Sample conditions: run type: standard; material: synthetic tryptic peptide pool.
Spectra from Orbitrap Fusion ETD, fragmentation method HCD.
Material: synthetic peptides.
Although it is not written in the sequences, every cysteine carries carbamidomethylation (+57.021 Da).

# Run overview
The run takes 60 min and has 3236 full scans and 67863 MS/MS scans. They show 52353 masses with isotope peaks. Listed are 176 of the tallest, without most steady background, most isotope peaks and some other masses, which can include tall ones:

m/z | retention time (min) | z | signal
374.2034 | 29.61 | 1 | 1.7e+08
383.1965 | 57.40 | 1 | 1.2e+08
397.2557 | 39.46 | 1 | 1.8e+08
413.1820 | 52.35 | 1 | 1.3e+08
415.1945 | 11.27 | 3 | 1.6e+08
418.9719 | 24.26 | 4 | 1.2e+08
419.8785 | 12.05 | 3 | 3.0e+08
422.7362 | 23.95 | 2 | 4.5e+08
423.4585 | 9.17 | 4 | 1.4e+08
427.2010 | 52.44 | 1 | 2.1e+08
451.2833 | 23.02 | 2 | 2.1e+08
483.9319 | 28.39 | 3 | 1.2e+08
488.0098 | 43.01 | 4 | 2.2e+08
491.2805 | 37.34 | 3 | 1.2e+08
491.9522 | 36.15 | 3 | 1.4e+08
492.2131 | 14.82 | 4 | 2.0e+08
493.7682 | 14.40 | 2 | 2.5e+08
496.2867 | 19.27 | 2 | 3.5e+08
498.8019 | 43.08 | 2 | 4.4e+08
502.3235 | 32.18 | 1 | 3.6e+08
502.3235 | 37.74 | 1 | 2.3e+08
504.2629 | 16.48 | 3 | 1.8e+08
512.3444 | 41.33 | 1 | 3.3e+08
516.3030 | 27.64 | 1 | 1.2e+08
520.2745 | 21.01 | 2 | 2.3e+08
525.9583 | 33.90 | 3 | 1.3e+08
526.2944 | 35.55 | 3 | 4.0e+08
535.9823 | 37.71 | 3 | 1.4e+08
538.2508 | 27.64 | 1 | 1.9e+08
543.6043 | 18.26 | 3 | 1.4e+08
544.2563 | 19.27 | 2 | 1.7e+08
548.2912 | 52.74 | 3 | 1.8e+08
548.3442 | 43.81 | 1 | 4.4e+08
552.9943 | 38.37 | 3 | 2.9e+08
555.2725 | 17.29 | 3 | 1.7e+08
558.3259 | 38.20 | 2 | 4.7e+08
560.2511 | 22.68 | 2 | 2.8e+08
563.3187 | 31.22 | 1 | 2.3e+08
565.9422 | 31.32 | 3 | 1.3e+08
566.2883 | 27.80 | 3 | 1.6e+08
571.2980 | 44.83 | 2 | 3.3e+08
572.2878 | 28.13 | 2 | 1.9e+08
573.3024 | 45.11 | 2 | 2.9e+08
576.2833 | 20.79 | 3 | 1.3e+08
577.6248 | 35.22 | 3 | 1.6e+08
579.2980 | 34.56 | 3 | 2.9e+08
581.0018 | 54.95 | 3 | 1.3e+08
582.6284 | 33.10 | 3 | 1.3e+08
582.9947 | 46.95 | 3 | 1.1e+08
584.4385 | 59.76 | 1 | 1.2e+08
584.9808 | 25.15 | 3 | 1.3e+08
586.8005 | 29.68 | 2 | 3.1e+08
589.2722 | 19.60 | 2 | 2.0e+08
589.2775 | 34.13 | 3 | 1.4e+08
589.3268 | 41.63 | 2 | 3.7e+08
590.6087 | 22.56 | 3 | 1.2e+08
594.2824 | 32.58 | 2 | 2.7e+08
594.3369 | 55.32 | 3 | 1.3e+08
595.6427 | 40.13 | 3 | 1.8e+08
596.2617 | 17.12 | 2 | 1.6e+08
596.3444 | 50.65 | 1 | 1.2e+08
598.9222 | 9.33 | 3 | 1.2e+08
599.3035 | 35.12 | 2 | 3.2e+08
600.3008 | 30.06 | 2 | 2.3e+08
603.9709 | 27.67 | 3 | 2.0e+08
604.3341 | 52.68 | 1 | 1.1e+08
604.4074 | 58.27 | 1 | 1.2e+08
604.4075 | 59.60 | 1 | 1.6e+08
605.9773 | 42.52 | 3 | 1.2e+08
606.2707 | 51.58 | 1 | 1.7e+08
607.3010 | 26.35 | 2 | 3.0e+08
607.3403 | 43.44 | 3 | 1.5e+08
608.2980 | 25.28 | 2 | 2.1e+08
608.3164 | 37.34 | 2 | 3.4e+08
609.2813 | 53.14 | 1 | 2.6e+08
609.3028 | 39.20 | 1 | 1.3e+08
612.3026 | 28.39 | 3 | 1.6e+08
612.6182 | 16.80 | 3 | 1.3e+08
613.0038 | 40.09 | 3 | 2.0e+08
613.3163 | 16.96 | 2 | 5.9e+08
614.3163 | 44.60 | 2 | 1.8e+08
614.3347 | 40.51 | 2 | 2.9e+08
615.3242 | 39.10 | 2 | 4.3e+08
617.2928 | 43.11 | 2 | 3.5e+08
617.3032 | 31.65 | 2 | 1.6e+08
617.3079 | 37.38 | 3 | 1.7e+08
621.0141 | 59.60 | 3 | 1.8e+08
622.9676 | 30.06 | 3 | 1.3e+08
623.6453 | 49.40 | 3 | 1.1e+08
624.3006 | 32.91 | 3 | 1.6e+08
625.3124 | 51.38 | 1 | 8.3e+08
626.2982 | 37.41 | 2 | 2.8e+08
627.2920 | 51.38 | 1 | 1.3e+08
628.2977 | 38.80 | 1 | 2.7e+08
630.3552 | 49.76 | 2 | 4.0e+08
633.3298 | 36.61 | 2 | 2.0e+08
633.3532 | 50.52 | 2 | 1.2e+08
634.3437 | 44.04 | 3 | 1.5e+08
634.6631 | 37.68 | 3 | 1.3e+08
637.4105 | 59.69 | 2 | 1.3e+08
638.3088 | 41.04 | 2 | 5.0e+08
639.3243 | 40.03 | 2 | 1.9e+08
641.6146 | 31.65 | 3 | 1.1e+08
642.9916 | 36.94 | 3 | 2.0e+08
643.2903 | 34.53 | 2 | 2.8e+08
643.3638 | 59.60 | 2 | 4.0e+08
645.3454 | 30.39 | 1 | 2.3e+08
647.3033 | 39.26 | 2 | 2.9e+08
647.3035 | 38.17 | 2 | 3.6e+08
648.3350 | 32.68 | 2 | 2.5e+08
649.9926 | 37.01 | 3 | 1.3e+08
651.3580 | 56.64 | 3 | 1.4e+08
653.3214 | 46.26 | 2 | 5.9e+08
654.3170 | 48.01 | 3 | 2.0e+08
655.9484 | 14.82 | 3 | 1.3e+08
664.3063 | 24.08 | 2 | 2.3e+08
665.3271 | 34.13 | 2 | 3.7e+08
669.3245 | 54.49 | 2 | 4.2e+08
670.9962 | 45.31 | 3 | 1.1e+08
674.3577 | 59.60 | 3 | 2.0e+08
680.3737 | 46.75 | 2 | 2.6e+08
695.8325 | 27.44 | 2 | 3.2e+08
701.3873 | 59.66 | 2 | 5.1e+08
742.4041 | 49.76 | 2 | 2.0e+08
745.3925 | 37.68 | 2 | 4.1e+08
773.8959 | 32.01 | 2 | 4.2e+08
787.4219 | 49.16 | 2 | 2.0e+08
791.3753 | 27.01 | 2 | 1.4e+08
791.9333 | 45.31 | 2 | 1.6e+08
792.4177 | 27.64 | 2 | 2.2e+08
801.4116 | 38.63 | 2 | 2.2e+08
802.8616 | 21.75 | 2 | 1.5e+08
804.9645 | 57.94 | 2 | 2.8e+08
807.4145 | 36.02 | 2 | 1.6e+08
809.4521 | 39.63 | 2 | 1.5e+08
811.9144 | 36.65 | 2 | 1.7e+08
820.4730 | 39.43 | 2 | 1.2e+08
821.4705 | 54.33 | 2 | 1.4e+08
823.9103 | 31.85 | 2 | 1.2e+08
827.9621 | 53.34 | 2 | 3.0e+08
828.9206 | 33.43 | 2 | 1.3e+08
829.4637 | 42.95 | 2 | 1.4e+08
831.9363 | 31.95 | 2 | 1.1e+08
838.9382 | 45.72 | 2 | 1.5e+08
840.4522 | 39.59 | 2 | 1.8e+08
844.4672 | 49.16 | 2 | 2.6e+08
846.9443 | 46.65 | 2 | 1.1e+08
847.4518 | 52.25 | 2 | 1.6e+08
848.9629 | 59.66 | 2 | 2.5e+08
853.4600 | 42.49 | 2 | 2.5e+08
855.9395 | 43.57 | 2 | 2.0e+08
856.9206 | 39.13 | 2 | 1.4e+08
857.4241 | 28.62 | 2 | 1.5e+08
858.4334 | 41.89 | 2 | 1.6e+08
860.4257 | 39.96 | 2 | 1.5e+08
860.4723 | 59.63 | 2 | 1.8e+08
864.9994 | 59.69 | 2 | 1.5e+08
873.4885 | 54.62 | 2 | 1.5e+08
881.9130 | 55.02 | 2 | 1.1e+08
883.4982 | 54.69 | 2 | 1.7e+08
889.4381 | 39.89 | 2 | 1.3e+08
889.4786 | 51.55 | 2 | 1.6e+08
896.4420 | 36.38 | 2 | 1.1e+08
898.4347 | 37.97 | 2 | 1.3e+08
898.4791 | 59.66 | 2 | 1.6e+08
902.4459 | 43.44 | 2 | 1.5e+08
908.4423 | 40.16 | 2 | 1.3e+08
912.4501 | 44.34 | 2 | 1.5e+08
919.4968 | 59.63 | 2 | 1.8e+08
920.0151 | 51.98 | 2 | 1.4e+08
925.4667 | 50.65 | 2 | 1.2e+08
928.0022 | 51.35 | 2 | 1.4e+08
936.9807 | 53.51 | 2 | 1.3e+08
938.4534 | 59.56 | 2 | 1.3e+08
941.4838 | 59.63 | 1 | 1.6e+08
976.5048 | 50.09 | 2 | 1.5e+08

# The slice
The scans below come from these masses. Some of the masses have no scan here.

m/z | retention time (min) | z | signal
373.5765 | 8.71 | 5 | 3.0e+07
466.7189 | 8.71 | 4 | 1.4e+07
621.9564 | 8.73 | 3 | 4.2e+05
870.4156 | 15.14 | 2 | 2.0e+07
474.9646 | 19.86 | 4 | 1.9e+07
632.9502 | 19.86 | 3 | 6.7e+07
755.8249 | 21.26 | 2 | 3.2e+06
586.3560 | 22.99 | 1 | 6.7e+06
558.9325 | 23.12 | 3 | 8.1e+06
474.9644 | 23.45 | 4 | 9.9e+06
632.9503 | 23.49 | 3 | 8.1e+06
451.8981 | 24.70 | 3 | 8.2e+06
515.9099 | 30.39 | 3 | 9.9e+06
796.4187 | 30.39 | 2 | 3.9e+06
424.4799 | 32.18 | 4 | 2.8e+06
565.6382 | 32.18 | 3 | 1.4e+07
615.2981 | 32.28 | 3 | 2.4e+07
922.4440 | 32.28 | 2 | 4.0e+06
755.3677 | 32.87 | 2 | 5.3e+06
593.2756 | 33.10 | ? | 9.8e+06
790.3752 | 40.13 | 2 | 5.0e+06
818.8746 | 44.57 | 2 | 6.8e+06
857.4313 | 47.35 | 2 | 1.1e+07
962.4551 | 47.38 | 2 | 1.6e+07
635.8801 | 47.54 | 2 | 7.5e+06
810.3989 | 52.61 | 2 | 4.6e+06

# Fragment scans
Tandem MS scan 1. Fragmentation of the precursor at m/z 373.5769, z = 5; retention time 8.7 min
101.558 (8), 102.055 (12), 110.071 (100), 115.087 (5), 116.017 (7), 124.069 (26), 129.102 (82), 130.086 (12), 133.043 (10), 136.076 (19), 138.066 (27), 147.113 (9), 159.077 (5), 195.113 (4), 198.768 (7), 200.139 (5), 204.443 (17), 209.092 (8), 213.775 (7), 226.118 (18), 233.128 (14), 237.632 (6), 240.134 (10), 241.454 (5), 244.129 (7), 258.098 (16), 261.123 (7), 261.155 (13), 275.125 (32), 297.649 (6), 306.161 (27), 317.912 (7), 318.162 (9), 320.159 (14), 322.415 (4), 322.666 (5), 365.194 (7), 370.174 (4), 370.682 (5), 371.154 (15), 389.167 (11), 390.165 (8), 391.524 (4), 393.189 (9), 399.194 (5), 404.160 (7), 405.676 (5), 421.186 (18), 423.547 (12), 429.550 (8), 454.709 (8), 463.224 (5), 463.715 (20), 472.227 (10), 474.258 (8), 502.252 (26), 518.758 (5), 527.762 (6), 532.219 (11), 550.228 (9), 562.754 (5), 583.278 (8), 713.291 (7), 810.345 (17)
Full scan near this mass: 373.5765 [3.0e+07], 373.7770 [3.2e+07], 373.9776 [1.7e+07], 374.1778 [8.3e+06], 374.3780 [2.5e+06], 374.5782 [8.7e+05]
Hits: {"HHNIHTGEKPYECNK": 0.99}
Annotation:
H immonium 110.071
y_1-H2O 129.102
b_2 275.125
b_2++ 138.066
b_4 502.252
b_8++ 463.715
Y immonium 136.076
y_3 421.186
y_6 810.345
b_3-H2O 371.154
b_5++ 320.159
internal PY-CO 233.128
y_2 261.155
E immonium 102.055
y_1-NH3 130.086
y_4-H2O 532.219
b_3 389.167
C(cam) immonium 133.043
y_1 147.113
y_4 550.228
b_8-H2O++ 454.709
a_4 474.258
internal PYE 390.165
y_3-NH3 404.160
internal PY 261.123
internal HNI 365.194
y_2-NH3 244.129
y_5 713.291
b_5+++ 213.775
b_9++ 527.762
y_6++ 405.676
y_9++ 562.754
b_7++ 399.194
internal TG 159.077
b_6++ 370.682
b_9-H2O++ 518.758
p-NH3^5 370.174

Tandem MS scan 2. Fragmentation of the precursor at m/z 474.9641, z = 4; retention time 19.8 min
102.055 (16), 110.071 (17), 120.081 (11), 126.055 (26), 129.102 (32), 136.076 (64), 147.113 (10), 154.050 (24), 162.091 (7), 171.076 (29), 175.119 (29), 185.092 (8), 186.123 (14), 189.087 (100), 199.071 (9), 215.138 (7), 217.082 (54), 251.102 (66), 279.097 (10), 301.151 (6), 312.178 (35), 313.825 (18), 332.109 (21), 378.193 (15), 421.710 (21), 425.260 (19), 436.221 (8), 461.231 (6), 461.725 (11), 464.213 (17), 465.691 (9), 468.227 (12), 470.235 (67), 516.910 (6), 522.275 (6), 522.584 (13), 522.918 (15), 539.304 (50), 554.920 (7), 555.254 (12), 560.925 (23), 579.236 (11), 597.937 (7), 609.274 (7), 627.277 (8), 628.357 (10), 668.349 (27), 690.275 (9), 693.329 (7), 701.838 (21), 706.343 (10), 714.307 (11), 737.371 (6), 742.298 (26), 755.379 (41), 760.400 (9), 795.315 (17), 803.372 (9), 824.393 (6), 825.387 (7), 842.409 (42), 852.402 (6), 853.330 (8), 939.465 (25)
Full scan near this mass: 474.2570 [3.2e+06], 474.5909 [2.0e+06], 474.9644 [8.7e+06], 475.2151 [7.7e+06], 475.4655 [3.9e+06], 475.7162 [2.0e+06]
Hits: {"SEDYGKDYPSSENLHR": 0.99}
Annotation:
a_2 189.087
y_8++ 470.235
internal DY-CO 251.102
Y immonium 136.076
b_2 217.082
y_4 539.304
y_7 842.409
y_6 755.379
y_2 312.178
y_1 175.119
y_5 668.349
y_8 939.465
y_14+++ 560.925
y_7++ 421.710
y_12++ 701.838
b_3 332.109
y_3 425.260
y_8+++ 313.825
H immonium 110.071
b_7 795.315
internal DYGK 464.213
E immonium 102.055
y_6++ 378.193
y_13+++ isotope 522.918
internal GK 186.123
y_13+++ 522.584
y_12+++ 468.227
y_8-NH3++ 461.725
internal DY 279.097
b_2-H2O 199.071
internal PS 185.092
y_10++ 609.274
y_7-NH3 825.387
y_12-NH3++ 693.329
y_8-H2O++ 461.231
y_7-H2O 824.393
y_6-H2O 737.371
internal GKD 301.151
y_4-NH3 522.275

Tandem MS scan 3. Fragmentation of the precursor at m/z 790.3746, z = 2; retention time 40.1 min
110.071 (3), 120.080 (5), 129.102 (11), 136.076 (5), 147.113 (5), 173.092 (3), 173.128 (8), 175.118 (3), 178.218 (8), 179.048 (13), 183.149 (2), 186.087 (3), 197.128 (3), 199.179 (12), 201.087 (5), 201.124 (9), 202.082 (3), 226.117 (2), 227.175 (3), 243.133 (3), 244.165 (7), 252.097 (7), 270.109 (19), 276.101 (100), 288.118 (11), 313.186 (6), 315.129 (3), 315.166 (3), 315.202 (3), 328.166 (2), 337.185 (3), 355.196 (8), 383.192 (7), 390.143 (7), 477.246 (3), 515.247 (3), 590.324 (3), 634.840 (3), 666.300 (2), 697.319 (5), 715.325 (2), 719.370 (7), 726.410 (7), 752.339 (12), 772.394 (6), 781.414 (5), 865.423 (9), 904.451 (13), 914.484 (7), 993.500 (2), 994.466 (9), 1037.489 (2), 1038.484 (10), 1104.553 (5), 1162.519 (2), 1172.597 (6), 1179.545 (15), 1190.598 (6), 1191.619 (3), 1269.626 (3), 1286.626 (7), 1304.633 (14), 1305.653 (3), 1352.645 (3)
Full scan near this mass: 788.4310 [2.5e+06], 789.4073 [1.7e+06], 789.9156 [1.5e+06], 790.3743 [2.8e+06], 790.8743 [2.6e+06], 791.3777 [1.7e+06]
Hits: {"EASIGQELSKFNPC": 0.99}
Annotation:
y_2 276.101
b_3-H2O 270.109
y_10 1179.545
y_1 179.048
y_6 752.339
b_3 288.118
y_7 865.423
internal SI 201.124
y_8 994.466
internal SI-CO 173.128
b_4-H2O 383.192
y_3 390.143
b_12-H2O 1286.626
b_11 1190.598
b_11-H2O 1172.597
F immonium 120.080
b_7-H2O 697.319
b_2 201.087
a_2 173.092
internal SKFN 477.246
internal GQE 315.129
b_11 isotope 1191.619
internal GQ 186.087
internal EL 243.133
b_7 715.325
y_10-NH3 1162.519

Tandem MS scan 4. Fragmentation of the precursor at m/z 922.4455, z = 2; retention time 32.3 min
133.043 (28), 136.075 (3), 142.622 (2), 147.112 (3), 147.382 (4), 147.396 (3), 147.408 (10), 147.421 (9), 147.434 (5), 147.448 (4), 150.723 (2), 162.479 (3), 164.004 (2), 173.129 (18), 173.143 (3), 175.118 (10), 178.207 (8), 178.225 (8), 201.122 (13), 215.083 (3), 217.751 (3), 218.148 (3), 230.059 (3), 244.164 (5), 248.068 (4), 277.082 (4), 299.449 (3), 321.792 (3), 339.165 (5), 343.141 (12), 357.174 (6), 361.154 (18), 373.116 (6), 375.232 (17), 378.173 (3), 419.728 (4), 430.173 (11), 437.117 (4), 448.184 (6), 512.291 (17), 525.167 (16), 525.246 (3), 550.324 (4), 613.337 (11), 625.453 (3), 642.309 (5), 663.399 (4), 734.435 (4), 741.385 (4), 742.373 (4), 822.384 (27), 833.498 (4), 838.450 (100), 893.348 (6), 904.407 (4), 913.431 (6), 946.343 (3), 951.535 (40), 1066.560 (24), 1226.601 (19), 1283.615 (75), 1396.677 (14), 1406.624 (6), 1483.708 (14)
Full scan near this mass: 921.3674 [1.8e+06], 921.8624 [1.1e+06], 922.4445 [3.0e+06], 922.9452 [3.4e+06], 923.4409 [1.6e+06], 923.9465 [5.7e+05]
Hits: {"SICSLGCDLPQTHSLR": 0.99}
Annotation:
y_7 838.450
y_11 1283.615
y_8 951.535
C(cam) immonium 133.043
y_14++ 822.384
y_9 1066.560
y_10 1226.601
b_3 361.154
a_2 173.129
y_3 375.232
y_4 512.291
y_12 1396.677
y_13 1483.708
b_2 201.122
b_3-H2O 343.141
b_4-H2O 430.173
y_5 613.337
y_1 175.118
b_4 448.184
b_8 893.348
p-H2O++ 913.431
y_11++ 642.309
internal CS 248.068
y_13++ 742.373
y_6 741.385
internal CS-H2O 230.059

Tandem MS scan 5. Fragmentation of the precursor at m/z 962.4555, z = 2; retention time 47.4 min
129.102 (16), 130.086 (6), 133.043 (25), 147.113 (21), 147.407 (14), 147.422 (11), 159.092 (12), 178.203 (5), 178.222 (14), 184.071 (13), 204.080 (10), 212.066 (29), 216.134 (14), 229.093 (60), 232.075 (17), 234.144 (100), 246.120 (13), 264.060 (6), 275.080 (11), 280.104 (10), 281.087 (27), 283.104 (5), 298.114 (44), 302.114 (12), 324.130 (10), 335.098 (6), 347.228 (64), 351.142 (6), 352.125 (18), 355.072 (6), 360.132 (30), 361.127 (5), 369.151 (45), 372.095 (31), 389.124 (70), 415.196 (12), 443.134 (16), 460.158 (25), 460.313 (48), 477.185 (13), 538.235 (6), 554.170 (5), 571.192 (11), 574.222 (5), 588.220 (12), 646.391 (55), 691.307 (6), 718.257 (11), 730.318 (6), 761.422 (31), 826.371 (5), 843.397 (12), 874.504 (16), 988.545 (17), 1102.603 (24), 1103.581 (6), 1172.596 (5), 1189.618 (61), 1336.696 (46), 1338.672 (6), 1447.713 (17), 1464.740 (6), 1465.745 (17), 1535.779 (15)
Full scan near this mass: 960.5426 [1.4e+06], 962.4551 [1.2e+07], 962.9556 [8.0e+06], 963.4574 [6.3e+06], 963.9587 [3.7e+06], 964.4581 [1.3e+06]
Hits: {"NNCAQFSNNLDWLISK": 0.99}
Annotation:
y_2 234.144
b_3 389.124
y_3 347.228
y_10 1189.618
b_2 229.093
y_5 646.391
y_4 460.313
y_11 1336.696
y_6 761.422
b_3-NH3 372.095
internal CAQ 360.132
b_2-NH3 212.066
b_4 460.158
C(cam) immonium 133.043
y_1 147.113
y_12-NH3 1447.713
y_8 988.545
internal CA 232.075
y_1-H2O 129.102
b_4-NH3 443.134
y_7 874.504
y_13 1535.779
y_2-H2O 216.134
b_5 588.220
W immonium 159.092
internal LDW 415.196
internal DW 302.114
b_5-NH3 571.192
internal NC 275.080
b_6-NH3 718.257
internal CA-CO 204.080
y_12 1464.740
y_1-NH3 130.086
a_3 361.127
y_10-NH3 1172.596

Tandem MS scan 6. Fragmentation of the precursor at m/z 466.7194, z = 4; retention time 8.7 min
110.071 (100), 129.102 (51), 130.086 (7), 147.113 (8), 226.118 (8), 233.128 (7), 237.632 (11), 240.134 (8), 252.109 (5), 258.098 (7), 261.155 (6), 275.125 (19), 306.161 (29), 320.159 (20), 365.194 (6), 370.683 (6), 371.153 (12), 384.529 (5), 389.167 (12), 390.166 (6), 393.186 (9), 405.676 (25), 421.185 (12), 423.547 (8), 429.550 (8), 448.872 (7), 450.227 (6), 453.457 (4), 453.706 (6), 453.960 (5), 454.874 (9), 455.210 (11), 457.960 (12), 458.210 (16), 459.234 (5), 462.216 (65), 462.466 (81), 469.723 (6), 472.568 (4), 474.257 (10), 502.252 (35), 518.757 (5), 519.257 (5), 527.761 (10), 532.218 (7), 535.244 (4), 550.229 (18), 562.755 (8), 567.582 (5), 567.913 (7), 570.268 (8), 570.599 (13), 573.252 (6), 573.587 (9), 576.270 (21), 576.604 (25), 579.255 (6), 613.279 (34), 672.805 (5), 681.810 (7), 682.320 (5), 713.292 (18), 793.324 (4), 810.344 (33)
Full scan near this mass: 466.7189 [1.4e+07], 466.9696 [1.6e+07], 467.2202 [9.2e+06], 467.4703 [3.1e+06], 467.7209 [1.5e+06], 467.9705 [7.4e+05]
The same neutral mass as scan 1, in a different charge state and at about the same time. Shared peaks include that scan's y_1, y_2, y_3, y_4, y_5, y_6, y_6++ and y_9++.
Hits: {"HHNIHTGEKPYECNK": 0.99}
Annotation:
H immonium 110.071
p-NH3++++ 462.466
p-H2O++++ 462.216
y_1-H2O 129.102
b_4 502.252
y_10++ 613.279
y_6 810.344
y_6++ 405.676
b_5++ 320.159
b_2 275.125
y_5 713.292
y_4 550.229
b_3-H2O 371.153
b_3 389.167
y_3 421.185
y_11+++ isotope 455.210
b_9++ 527.761
a_4 474.257
y_11+++ 454.874
b_14+++ isotope 573.587
y_9++ 562.755
y_1 147.113
y_1-NH3 130.086
y_11++ 681.810
y_4-H2O 532.218
internal PYE 390.166
b_14+++ 573.252
internal HNI 365.194
y_2 261.155
b_6++ 370.683
y_7++ 469.723
b_9-H2O++ isotope 519.257
y_11-H2O++ 672.805
b_9-H2O++ 518.757
internal HN 252.109
y_11++ isotope 682.320
b_10+++ 384.529
b_13+++ 535.244
y_6-NH3 793.324

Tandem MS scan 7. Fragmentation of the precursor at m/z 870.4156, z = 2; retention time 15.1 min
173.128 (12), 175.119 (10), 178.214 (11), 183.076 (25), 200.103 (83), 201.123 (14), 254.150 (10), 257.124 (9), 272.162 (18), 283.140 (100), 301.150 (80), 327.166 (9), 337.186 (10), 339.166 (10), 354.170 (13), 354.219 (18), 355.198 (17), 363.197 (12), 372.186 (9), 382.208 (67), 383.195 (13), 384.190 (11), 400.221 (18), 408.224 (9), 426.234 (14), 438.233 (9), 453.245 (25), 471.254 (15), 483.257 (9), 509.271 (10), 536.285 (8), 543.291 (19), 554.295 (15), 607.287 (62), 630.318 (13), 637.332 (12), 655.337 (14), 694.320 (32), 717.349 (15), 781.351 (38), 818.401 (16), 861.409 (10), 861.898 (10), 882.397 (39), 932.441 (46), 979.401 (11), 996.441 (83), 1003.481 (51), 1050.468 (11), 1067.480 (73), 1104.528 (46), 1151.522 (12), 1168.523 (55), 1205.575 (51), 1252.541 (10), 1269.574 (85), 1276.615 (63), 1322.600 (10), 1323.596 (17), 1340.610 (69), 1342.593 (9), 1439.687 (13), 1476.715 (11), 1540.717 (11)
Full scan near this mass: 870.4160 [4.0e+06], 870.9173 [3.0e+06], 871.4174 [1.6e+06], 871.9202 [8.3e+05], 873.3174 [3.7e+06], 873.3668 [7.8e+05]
Hits: {"AQTVATTANTSSPM[Oxidation]STR": 0.99}
Annotation:
b_3-H2O 283.140
y_12 1269.574
b_2 200.103
y_9 996.441
b_3 301.150
y_10 1067.480
y_13 1340.610
b_4-H2O 382.208
y_13-CH4SO 1276.615
y_5 607.287
y_11 1168.523
y_12-CH4SO 1205.575
y_10-CH4SO 1003.481
y_9-CH4SO 932.441
y_11-CH4SO 1104.528
y_8 882.397
y_7 781.351
y_6 694.320
b_5-H2O 453.245
b_2-NH3 183.076
y_5-CH4SO 543.291
internal TVA 272.162
b_4 400.221
y_13-NH3 1323.596
y_8-CH4SO 818.401
y_7-CH4SO 717.349
b_5 471.254
b_6-H2O 554.295
internal TV 201.123
b_7-H2O 655.337
y_14 1439.687
y_6-CH4SO 630.318
b_4-NH3 383.195
y_3 363.197
internal TV-CO 173.128
y_15-CH4SO 1476.715
y_15 1540.717
y_12-NH3 1252.541
internal TVA-H2O 254.150
y_13-H2O 1322.600
y_1 175.119
p-H2O++ 861.409
p-NH3++ 861.898

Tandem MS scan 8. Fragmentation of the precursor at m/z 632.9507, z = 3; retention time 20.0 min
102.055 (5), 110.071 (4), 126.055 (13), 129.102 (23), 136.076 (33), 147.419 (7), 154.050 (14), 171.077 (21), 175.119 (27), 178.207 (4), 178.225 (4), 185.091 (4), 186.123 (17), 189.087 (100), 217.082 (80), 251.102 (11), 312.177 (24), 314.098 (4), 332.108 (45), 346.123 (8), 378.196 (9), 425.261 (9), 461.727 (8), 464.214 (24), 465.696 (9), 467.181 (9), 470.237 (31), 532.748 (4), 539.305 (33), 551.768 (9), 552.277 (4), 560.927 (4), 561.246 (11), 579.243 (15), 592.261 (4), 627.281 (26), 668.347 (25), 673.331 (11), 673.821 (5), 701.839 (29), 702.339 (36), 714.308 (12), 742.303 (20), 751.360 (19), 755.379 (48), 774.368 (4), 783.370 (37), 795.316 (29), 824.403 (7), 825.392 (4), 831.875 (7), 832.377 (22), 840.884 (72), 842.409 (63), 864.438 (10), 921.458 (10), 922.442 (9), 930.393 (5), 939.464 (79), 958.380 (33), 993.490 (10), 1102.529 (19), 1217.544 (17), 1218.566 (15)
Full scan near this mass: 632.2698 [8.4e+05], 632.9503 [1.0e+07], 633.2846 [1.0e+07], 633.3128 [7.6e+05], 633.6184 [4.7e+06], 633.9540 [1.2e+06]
Same neutral mass as scan 2, in a different charge state and at about the same time. The peaks in common include that scan's y_5, y_6, y_6++, y_7, y_8, y_8++, y_12++ and y_14+++.
Hits: {"SEDYGKDYPSSENLHR": 0.99}
Annotation:
a_2 189.087
b_2 217.082
y_8 939.464
y_14++ 840.884
y_7 842.409
y_6 755.379
b_3 332.108
y_13++ 783.370
y_12++ isotope 702.339
b_8 958.380
Y immonium 136.076
y_4 539.305
y_8++ 470.237
b_7 795.316
y_12++ 701.839
y_1 175.119
p-NH3+++ 627.281
y_5 668.347
y_2 312.177
internal DYGK 464.214
y_14-NH3++ 832.377
y_9 1102.529
internal GK 186.123
y_10 1217.544
y_10 isotope 1218.566
y_11++ 673.331
y_8-H2O 921.458
y_9++ 551.768
y_6++ 378.196
y_3 425.261
y_8-NH3 922.442
y_8-NH3++ 461.727
y_7-H2O 824.403
y_14-H2O++ 831.875
E immonium 102.055
a_8 930.393
y_11++ isotope 673.821
y_7-NH3 825.392
b_3-H2O 314.098
y_14+++ 560.927
internal PS 185.091
H immonium 110.071
y_9++ isotope 552.277
y_13-H2O++ 774.368

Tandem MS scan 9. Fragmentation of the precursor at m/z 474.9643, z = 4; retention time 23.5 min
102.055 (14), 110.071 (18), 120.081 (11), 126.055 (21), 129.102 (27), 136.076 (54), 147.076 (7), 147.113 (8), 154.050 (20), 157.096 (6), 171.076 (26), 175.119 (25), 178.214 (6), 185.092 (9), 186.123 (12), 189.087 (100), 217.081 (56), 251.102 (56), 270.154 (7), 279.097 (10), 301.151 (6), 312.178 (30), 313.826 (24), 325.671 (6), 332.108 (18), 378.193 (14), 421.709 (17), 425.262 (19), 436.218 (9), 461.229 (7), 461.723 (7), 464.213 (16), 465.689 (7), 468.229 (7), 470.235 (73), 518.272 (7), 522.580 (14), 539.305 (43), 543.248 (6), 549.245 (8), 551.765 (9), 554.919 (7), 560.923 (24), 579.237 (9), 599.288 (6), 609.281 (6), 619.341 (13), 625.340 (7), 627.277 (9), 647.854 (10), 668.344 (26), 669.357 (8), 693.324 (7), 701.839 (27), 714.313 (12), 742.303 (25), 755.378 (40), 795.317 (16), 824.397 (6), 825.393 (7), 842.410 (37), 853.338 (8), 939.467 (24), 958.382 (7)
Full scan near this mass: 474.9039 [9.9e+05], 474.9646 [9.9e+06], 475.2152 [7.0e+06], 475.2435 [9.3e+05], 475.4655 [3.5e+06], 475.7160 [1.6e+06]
The same precursor as scan 2, but 4 min later. Shared peaks include that scan's y_8, y_8++, y_8+++, y_10++, y_12++, y_12+++, y_13+++ and y_14+++.
Hits: {"SEDYGKDYPSSENLHR": 0.99}
Annotation:
a_2 189.087
y_8++ 470.235
internal DY-CO 251.102
b_2 217.081
Y immonium 136.076
y_4 539.305
y_6 755.378
y_7 842.410
y_2 312.178
y_12++ 701.839
y_5 668.344
y_1 175.119
y_8+++ 313.826
y_8 939.467
y_14+++ 560.923
y_3 425.262
H immonium 110.071
b_3 332.108
y_7++ 421.709
internal DYGK 464.213
b_7 795.317
y_13+++ 522.580
y_6++ 378.193
E immonium 102.055
internal GK 186.123
internal DY 279.097
internal PS 185.092
y_9++ 551.765
y_5 isotope 669.357
b_8 958.382
y_8-H2O++ 461.229
y_4++ 270.154
y_12+++ 468.229
y_8-NH3++ 461.723
y_12-NH3++ 693.324
internal PS-CO 157.096
internal GKD 301.151
y_10++ 609.281
y_9-NH3++ 543.248
y_5-H2O++ 325.671
y_7-H2O 824.397

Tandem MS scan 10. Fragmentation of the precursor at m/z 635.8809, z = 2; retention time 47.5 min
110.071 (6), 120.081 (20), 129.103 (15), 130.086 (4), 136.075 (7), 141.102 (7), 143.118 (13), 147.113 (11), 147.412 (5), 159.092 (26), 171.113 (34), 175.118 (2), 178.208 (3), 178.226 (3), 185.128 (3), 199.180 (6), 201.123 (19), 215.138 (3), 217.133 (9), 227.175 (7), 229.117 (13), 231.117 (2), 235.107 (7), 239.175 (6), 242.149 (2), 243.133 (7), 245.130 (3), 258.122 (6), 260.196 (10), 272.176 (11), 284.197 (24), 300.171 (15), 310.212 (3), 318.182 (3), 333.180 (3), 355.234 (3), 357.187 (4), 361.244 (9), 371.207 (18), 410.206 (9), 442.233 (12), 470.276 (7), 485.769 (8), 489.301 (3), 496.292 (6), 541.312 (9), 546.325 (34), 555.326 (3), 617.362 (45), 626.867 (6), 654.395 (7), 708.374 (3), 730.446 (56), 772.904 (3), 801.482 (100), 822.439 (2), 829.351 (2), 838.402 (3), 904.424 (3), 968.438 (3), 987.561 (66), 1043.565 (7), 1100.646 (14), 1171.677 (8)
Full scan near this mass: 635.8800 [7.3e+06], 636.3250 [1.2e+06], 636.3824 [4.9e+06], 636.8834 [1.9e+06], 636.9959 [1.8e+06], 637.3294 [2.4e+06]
Hits: {"VALWALAGQTLK": 0.99}
Annotation:
y_8 801.482
y_9 987.561
y_7 730.446
y_6 617.362
y_5 546.325
b_2 171.113
W immonium 159.092
b_3 284.197
internal ALW 371.207
y_1-H2O 129.103
internal LW 300.171
y_10 1100.646
a_2 143.118
y_1 147.113
internal LW-CO 272.176
y_2 260.196
y_3 361.244
b_5 541.312
y_11 1171.677
y_9-NH3++ 485.769
b_6 654.395
b_4 470.276
internal WA 258.122
y_1-NH3 130.086
internal AL 185.128
y_4 489.301
internal TL 215.138
internal LAG 242.149

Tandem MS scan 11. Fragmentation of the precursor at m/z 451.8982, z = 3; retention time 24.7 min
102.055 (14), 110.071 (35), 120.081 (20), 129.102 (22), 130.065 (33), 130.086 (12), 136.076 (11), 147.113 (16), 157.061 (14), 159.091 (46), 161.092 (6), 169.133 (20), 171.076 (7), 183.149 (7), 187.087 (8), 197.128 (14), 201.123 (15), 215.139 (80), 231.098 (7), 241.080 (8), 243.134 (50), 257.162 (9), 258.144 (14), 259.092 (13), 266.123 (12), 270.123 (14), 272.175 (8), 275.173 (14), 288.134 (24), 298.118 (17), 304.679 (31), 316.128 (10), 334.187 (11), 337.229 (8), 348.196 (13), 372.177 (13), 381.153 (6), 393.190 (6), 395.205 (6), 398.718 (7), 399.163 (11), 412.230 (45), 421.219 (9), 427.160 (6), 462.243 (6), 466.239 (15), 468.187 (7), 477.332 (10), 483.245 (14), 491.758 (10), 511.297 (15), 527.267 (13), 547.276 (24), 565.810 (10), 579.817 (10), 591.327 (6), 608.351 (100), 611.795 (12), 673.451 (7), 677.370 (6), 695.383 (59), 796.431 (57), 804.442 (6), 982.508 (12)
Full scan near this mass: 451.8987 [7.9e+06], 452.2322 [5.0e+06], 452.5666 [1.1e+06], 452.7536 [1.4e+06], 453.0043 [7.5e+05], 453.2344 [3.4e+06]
Hits: {"LEEWTSPVHQK": 0.99}
Annotation:
y_5 608.351
a_2 215.139
y_6 695.383
y_7 796.431
b_2 243.134
W immonium 159.091
y_3 412.230
H immonium 110.071
y_5++ 304.679
internal WT 288.134
y_9-H2O++ 547.276
y_1-H2O 129.102
internal PV-CO 169.133
internal EW-H2O 298.118
y_1 147.113
y_4 511.297
internal WT-H2O 270.123
y_8-NH3++ 483.245
y_2 275.173
E immonium 102.055
y_2-NH3 258.144
internal PV 197.128
b_3 372.177
y_6++ 348.196
internal EE 259.092
internal HQ 266.123
y_8 982.508
y_10-H2O++ 611.795
y_1-NH3 130.086
internal PVH 334.187
y_8++ 491.758
internal EW 316.128
y_2-H2O 257.162
internal SPVH 421.219
internal EE-H2O 241.080
internal EE-CO 231.098
y_7++ 398.718
y_3-NH3 395.205
internal PVHQ 462.243
y_6-H2O 677.370
y_5-NH3 591.327

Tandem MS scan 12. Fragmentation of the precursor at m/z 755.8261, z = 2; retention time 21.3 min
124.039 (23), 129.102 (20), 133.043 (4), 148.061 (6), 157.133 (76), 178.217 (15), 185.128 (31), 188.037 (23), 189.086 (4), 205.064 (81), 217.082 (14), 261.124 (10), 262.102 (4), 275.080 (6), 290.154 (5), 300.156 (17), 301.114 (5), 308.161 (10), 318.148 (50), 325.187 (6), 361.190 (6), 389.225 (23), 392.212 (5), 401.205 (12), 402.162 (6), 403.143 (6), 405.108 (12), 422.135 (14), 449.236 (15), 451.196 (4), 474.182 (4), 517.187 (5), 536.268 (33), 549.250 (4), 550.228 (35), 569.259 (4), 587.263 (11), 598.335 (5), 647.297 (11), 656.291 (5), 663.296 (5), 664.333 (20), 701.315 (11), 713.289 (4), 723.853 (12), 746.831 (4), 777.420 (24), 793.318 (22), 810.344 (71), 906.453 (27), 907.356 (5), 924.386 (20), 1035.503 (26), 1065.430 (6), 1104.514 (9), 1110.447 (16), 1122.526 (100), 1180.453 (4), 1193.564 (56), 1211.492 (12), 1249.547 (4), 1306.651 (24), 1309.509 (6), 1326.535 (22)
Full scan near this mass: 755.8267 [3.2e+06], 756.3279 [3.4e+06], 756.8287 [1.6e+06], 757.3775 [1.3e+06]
Hits: {"AIDTGENPYKCNE": 0.99}
Annotation:
a_2 157.133
y_6 810.344
y_4 550.228
b_10-H2O++ 536.268
b_2 185.128
y_6-NH3 793.318
y_11 1326.535
y_7 924.386
b_3 300.156
y_9 1110.447
y_3 422.135
y_3-NH3 405.108
y_10 1211.492
b_4 401.205
b_6 587.263
b_7 701.315
internal DTGE 403.143
internal TGEN 402.162
y_11-NH3 1309.509
y_1 148.061
internal PYKCN 663.296
y_7-NH3 907.356
internal GEN 301.114
y_2 262.102
internal PYKC 549.250
b_11 1249.547
y_5 713.289
C(cam) immonium 133.043
b_6-H2O 569.259
p-H2O++ 746.831

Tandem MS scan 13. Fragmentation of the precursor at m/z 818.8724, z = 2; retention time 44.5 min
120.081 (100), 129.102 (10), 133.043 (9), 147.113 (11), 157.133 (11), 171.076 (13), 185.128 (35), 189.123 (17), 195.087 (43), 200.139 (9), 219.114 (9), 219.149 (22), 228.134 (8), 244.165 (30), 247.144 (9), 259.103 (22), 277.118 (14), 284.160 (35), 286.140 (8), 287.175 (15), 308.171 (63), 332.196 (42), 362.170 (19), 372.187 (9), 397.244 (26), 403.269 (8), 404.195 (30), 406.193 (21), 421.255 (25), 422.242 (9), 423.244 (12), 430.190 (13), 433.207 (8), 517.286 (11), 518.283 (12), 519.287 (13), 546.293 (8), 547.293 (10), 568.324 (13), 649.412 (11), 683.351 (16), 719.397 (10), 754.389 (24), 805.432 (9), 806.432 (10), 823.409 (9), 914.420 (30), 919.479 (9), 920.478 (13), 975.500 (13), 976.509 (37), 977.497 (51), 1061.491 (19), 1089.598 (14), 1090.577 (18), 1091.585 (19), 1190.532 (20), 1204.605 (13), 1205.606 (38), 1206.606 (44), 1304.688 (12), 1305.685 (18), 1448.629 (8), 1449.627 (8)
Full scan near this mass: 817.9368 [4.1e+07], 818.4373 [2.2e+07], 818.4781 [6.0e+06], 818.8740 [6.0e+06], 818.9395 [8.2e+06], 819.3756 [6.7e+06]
Hits: {"GHLIFDACFESGNLG": 0.99}
Annotation:
F immonium 120.081
b_3 308.171
b_2 195.087
b_8 914.420
b_4 421.255
b_7 754.389
internal SGN 259.103
b_10 1190.532
b_9 1061.491
y_2 189.123
b_6 683.351
b_5 568.324
y_5-NH3 430.190
C(cam) immonium 133.043
internal SGNL 372.187
b_13 isotope 1449.627
y_3-NH3 286.140
b_13 1448.629

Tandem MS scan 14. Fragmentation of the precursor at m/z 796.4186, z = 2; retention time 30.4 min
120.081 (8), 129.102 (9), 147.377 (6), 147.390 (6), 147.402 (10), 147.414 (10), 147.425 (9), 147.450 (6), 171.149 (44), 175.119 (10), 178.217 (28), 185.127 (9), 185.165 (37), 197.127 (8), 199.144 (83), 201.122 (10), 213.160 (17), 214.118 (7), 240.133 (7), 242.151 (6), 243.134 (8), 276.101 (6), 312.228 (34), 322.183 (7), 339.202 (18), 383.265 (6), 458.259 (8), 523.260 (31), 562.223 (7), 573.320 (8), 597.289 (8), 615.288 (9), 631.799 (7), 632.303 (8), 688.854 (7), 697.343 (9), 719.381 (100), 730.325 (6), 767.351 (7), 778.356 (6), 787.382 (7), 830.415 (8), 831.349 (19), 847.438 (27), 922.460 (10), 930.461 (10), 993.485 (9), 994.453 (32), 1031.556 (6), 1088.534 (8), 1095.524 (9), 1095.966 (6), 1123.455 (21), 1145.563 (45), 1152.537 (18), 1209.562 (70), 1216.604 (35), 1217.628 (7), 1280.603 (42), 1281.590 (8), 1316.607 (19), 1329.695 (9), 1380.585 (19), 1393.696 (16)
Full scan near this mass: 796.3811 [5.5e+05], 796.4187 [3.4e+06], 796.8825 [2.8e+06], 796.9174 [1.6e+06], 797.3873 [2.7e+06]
Hits: {"VVIAGGTM[Oxidation]QPVSNFR": 0.99}
Annotation:
y_6 719.381
b_2 199.144
y_11 1209.562
y_11-CH4SO 1145.563
a_2 171.149
y_12 1280.603
internal VI-CO 185.165
y_12-CH4SO 1216.604
b_3 312.228
y_4 523.260
y_7 847.438
y_10 1152.537
internal VI 213.160
y_13 1393.696
y_1 175.119
internal IA 185.127
y_13-CH4SO 1329.695
y_13++ 697.343
y_9 1095.524
y_12 isotope 1281.590
F immonium 120.081
y_10-CH4SO 1088.534
y_7-NH3 830.415
y_12-H2O++ isotope 632.303
internal PV 197.127
y_12-H2O++ 631.799
y_2 322.183
b_4 383.265
internal IAG 242.151
internal M[Oxidation]Q 276.101

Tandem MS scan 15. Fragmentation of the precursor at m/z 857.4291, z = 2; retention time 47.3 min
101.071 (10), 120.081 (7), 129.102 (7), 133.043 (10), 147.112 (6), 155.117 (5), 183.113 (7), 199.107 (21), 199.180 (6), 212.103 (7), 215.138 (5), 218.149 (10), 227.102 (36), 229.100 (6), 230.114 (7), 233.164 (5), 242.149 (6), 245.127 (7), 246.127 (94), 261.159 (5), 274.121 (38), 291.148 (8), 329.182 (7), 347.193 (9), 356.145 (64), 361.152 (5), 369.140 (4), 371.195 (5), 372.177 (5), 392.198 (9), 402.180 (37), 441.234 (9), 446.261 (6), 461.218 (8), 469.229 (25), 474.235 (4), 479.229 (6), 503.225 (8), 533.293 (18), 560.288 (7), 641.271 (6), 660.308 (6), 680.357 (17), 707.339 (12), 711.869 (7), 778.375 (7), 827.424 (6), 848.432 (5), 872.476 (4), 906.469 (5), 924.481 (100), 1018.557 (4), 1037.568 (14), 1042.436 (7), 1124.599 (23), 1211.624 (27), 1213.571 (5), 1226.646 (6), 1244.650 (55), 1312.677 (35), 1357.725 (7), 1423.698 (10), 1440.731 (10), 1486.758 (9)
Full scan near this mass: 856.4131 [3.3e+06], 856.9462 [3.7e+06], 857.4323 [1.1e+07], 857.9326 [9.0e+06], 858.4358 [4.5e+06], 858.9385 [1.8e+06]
Hits: {"CLQTSSLPFFSVEAK": 0.99}
Annotation:
y_8 924.481
a_2 246.127
b_2 274.121
b_3 402.180
y_12 1312.677
y_11 1211.624
y_10 1124.599
y_5 533.293
y_6 680.357
y_9 1037.568
internal PFFSVE 707.339
y_2 218.149
Q immonium 101.071
y_13-NH3 1423.698
y_13 1440.731
a_1 133.043
internal PFF 392.198
y_3 347.193
b_4 503.225
y_3-H2O 329.182
y_13-H2O++ 711.869
F immonium 120.081
internal QT 230.114
internal PF 245.127
y_1-H2O 129.102
internal QT-H2O 212.103
y_4 446.261
y_1 147.112
internal PFFS 479.229
internal LQ 242.149
y_7 827.424
p-H2O++ 848.432
y_8-H2O 906.469

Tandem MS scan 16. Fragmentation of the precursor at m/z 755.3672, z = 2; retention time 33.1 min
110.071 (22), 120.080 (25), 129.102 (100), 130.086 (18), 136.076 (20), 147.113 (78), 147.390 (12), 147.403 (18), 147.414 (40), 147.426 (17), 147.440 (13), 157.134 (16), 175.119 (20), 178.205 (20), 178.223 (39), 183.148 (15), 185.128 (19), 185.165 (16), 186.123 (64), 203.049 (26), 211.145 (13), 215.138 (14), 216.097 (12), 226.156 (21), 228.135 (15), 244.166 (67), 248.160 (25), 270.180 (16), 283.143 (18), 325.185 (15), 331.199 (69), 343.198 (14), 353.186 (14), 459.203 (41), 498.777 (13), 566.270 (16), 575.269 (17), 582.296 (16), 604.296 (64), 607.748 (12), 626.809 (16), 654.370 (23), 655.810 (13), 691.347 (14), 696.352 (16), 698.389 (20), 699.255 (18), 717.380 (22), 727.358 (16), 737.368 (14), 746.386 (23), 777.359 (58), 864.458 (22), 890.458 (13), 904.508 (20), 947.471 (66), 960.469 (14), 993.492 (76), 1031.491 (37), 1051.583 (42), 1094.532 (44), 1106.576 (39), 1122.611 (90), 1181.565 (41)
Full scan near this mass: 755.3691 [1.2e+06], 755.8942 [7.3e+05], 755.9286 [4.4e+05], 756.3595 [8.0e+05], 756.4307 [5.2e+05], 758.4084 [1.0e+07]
Hits: no peptide assigned

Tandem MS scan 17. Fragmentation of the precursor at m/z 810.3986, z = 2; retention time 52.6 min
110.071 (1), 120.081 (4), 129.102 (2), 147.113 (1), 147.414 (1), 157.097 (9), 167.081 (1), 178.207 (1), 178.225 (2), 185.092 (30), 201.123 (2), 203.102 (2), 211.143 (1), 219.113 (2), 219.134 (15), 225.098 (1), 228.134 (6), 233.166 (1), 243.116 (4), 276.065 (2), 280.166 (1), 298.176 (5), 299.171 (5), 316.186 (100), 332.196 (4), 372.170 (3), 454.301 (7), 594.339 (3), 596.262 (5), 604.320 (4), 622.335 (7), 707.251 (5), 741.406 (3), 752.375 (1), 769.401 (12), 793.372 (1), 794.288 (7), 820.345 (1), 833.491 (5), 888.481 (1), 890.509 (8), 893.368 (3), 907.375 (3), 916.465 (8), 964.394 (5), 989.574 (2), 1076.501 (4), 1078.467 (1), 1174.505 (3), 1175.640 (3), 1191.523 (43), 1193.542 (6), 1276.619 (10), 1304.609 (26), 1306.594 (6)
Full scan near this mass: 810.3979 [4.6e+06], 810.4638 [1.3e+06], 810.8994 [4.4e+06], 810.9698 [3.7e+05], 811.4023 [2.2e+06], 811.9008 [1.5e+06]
Hits: {"LNAVSHFFCDIPSL": 0.99}
Annotation:
y_3 316.186
b_10 1191.523
internal PS 185.092
b_11 1304.609
y_2 219.134
b_7 769.401
a_11 1276.619
internal PS-CO 157.097
b_8 916.465
b_6 622.335
b_2 228.134
y_3-H2O 298.176
b_3 299.171
b_10++ 596.262
b_9 1076.501
F immonium 120.081
b_6-H2O 604.320
a_6 594.339
a_7 741.406
b_10-NH3 1174.505
internal SHF 372.170
internal CD 276.065
y_2-H2O 201.123
internal PS-H2O 167.081
internal SH 225.098
H immonium 110.071
internal IP 211.143
b_7-NH3 752.375
a_8 888.481

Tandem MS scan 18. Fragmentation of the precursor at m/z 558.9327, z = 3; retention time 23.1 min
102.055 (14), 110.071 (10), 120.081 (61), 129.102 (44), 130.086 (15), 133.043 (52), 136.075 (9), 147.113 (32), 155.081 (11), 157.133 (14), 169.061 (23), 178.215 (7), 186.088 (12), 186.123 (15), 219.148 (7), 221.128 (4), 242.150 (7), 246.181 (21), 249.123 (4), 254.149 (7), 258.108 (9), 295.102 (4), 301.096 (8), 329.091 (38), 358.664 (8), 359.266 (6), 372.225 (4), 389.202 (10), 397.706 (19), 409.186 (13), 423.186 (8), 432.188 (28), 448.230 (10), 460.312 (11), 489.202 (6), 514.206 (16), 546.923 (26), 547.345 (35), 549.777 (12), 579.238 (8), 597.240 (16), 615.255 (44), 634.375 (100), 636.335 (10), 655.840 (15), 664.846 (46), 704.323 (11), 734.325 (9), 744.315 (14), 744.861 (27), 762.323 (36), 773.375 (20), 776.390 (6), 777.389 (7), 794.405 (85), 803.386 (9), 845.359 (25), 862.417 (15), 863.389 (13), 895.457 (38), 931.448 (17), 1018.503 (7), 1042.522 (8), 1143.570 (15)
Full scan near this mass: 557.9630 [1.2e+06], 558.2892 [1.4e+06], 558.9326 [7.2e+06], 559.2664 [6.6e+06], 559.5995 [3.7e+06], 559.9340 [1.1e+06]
Hits: {"EGCGKTFTCSSTLVK": 0.99}
Annotation:
y_6 634.375
y_7 794.405
F immonium 120.081
C(cam) immonium 133.043
y_12++ 664.846
y_1-H2O 129.102
b_6-H2O 615.255
b_3-H2O 329.091
y_8 895.457
b_7-H2O 762.323
y_5 547.345
y_1 147.113
b_8-H2O++ 432.188
y_13++ 744.861
b_2-H2O 169.061
y_2 246.181
y_14++ 773.375
y_7++ 397.706
b_5-H2O 514.206
internal GK 186.123
y_10 1143.570
y_1-NH3 130.086
y_12-H2O++ 655.840
a_1 102.055
y_4 460.312
y_8++ 448.230
y_11++ 636.335
internal SSTL 389.202
y_9 1042.522
y_3 359.266
y_7-H2O 776.390
internal TF-CO 221.128
internal TF 249.123

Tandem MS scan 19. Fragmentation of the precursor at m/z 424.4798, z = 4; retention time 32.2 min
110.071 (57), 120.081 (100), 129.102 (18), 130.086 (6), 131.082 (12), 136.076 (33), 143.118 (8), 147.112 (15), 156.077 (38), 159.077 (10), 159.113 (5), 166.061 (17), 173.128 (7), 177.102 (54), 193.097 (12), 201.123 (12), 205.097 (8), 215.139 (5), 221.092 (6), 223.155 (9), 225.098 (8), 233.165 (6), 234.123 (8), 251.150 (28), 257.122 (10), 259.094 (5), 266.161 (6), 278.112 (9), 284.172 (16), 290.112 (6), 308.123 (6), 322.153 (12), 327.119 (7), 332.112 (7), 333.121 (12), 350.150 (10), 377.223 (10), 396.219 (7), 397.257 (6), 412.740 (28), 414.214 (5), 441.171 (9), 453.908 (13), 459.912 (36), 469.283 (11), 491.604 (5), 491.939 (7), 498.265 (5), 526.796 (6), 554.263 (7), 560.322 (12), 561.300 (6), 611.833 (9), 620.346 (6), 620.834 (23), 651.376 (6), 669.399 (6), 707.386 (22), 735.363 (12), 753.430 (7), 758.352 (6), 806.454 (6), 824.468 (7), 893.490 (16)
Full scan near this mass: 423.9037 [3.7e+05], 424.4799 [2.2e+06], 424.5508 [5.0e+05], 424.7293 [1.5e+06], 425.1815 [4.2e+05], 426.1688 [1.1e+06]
Hits: {"GFIHSTDLAVRIQTH": 0.99}
Annotation:
F immonium 120.081
H immonium 110.071
a_2 177.102
y_1 156.077
y_12+++ 459.912
internal IH 251.150
y_7++ 412.740
y_11++ 620.834
y_3++ 193.097
b_6++ 322.153
y_8++ 469.283
y_6++ 377.223
y_2 257.122
internal IH-CO 223.155
y_11-H2O++ 611.833
internal HSTD 441.171
internal HS 225.098
b_2 205.097
y_6 753.430
y_7 824.468
y_9++ 526.796
y_7-H2O 806.454
b_7 758.352
y_4 498.265
y_11+++ 414.214

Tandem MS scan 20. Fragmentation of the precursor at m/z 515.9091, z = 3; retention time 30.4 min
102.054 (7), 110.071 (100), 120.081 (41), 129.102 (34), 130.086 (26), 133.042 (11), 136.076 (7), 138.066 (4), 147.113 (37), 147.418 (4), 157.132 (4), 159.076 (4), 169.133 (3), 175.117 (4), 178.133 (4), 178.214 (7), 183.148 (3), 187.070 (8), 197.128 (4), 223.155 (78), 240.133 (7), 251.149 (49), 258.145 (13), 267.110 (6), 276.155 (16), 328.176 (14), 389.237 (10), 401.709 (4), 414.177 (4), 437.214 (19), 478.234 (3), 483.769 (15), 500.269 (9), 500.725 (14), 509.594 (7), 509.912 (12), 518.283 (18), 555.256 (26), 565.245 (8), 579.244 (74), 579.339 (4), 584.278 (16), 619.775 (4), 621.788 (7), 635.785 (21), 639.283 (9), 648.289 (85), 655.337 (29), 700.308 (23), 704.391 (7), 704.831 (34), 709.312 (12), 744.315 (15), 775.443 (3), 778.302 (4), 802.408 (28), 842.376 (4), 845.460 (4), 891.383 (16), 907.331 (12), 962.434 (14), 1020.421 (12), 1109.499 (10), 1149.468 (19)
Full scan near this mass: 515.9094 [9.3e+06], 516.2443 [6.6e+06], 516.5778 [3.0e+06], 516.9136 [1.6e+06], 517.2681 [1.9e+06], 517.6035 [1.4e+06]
Hits: {"HIGEFCFHEIEK": 0.99}
Annotation:
H immonium 110.071
y_10++ 648.289
a_2 223.155
b_9++ 579.244
b_2 251.149
F immonium 120.081
y_1 147.113
y_11++ 704.831
y_1-H2O 129.102
y_5 655.337
y_6 802.408
y_8++ 555.256
y_1-NH3 130.086
b_11++ 700.308
b_10++ 635.785
b_4 437.214
y_4 518.283
b_7 891.383
b_5 584.278
y_2 276.155
b_6 744.315
y_5++ 328.176
y_7 962.434
y_2-H2O 258.145
p-H2O+++ 509.912
C(cam) immonium 133.042
y_3 389.237
y_8 1109.499
y_4-H2O 500.269
y_10-H2O++ 639.283
internal GE 187.070
E immonium 102.054
internal HE 267.110
y_6++ 401.709
y_9++ 619.775
internal GE-CO 159.076
internal FHE 414.177

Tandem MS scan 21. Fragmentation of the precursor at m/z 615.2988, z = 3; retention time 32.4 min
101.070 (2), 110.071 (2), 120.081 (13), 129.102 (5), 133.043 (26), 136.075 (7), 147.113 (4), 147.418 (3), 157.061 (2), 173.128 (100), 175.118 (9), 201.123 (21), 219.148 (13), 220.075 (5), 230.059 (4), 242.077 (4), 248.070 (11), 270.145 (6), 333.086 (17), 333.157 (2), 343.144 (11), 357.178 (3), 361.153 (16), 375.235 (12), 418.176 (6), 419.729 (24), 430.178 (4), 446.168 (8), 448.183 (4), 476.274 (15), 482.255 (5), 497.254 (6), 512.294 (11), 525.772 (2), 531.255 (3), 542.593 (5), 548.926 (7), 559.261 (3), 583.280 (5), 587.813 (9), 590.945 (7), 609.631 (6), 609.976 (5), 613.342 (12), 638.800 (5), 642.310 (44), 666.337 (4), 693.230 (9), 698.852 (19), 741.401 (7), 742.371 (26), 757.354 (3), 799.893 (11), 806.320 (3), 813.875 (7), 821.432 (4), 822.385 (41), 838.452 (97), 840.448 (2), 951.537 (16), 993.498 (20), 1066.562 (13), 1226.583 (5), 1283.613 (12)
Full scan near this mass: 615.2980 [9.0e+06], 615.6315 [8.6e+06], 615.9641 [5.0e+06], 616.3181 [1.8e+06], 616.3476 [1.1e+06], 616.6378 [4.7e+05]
Same neutral mass as scan 4, at another charge and at about the same time. Recurring here: scan 4's y_7, y_8, y_9, y_10, y_11, y_11++, y_13++ and y_14++.
Hits: {"SICSLGCDLPQTHSLR": 0.99}
Annotation:
a_2 173.128
y_7 838.452
y_11++ 642.310
y_14++ 822.385
y_13++ 742.371
C(cam) immonium 133.043
y_7++ 419.729
b_2 201.123
y_12++ 698.852
internal GCD 333.086
b_3 361.153
y_8 951.537
y_8++ 476.274
y_9 1066.562
y_5 613.342
y_11 1283.613
y_3 375.235
y_4 512.294
b_3-H2O 343.144
internal CS 248.070
y_1 175.118
internal LGCD 446.168
y_6 741.401
y_14-NH3++ 813.875
internal CSLG 418.176
internal CS-CO 220.075
y_10 1226.583
internal CS-H2O 230.059
b_4-H2O 430.178
y_7-NH3 821.432
b_4 448.183
a_3 333.157
H immonium 110.071
Q immonium 101.070

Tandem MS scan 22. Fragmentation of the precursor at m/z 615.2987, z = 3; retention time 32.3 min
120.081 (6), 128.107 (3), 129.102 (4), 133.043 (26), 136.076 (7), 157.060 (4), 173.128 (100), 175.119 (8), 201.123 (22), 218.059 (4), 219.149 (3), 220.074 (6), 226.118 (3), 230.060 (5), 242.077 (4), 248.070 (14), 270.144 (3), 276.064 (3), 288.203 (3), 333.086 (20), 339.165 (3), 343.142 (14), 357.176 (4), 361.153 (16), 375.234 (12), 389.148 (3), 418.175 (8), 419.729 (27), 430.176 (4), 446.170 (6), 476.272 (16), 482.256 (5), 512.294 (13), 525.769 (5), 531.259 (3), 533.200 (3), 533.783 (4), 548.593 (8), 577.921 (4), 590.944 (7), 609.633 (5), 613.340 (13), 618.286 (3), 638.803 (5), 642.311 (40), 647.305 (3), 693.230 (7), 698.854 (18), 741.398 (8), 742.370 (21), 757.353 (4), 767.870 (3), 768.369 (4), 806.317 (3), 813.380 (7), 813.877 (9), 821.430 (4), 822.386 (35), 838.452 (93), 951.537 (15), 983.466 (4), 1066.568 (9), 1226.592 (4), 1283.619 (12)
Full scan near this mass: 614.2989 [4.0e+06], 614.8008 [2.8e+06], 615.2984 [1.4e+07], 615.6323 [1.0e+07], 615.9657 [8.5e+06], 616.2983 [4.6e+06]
The same precursor as scan 21 and at about the same time. Shared peaks include scan 21's y_8++, y_9, y_10, y_11, y_11++, y_12++, y_13++ and y_14++.
Hits: {"SICSLGCDLPQTHSLR": 0.99}
Annotation:
a_2 173.128
y_7 838.452
y_11++ 642.311
y_14++ 822.386
y_7++ 419.729
C(cam) immonium 133.043
b_2 201.123
y_13++ 742.370
internal GCD 333.086
y_12++ 698.854
y_8++ 476.272
b_3 361.153
y_8 951.537
internal CS 248.070
b_3-H2O 343.142
y_4 512.294
y_5 613.340
y_3 375.234
y_11 1283.619
y_9 1066.568
y_14-NH3++ 813.877
internal CSLG 418.175
y_14+++ 548.593
y_1 175.119
y_6 741.398
y_14-H2O++ 813.380
internal LGCD 446.170
internal CS-CO 220.074
internal CS-H2O 230.060
y_7-NH3 821.430
y_9++ 533.783
b_4-H2O 430.176
y_10 1226.592
internal GC 218.059
internal CD 276.064
internal CDL 389.148
internal PQ 226.118
y_2 288.203
b_6 618.286

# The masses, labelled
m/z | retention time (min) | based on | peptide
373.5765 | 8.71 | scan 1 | HHNIHTGEKPYECNK
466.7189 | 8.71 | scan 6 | HHNIHTGEKPYECNK
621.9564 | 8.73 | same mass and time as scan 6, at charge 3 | HHNIHTGEKPYECNK
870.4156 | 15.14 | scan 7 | AQTVATTANTSSPM[Oxidation]STR
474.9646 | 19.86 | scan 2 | SEDYGKDYPSSENLHR
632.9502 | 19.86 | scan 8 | SEDYGKDYPSSENLHR
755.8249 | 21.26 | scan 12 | AIDTGENPYKCNE
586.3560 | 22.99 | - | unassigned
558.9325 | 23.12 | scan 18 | EGCGKTFTCSSTLVK
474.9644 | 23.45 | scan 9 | SEDYGKDYPSSENLHR
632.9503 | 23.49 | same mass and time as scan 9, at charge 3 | SEDYGKDYPSSENLHR
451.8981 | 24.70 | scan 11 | LEEWTSPVHQK
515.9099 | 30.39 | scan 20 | HIGEFCFHEIEK
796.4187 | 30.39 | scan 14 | VVIAGGTM[Oxidation]QPVSNFR
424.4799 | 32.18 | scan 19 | GFIHSTDLAVRIQTH
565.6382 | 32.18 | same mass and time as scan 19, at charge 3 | GFIHSTDLAVRIQTH
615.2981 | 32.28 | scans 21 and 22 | SICSLGCDLPQTHSLR
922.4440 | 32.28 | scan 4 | SICSLGCDLPQTHSLR
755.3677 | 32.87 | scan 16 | unassigned
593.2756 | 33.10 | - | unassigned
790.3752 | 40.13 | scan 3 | EASIGQELSKFNPC
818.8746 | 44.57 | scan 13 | GHLIFDACFESGNLG
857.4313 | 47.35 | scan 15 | CLQTSSLPFFSVEAK
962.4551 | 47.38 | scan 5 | NNCAQFSNNLDWLISK
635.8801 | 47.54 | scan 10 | VALWALAGQTLK
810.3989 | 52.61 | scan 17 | LNAVSHFFCDIPSL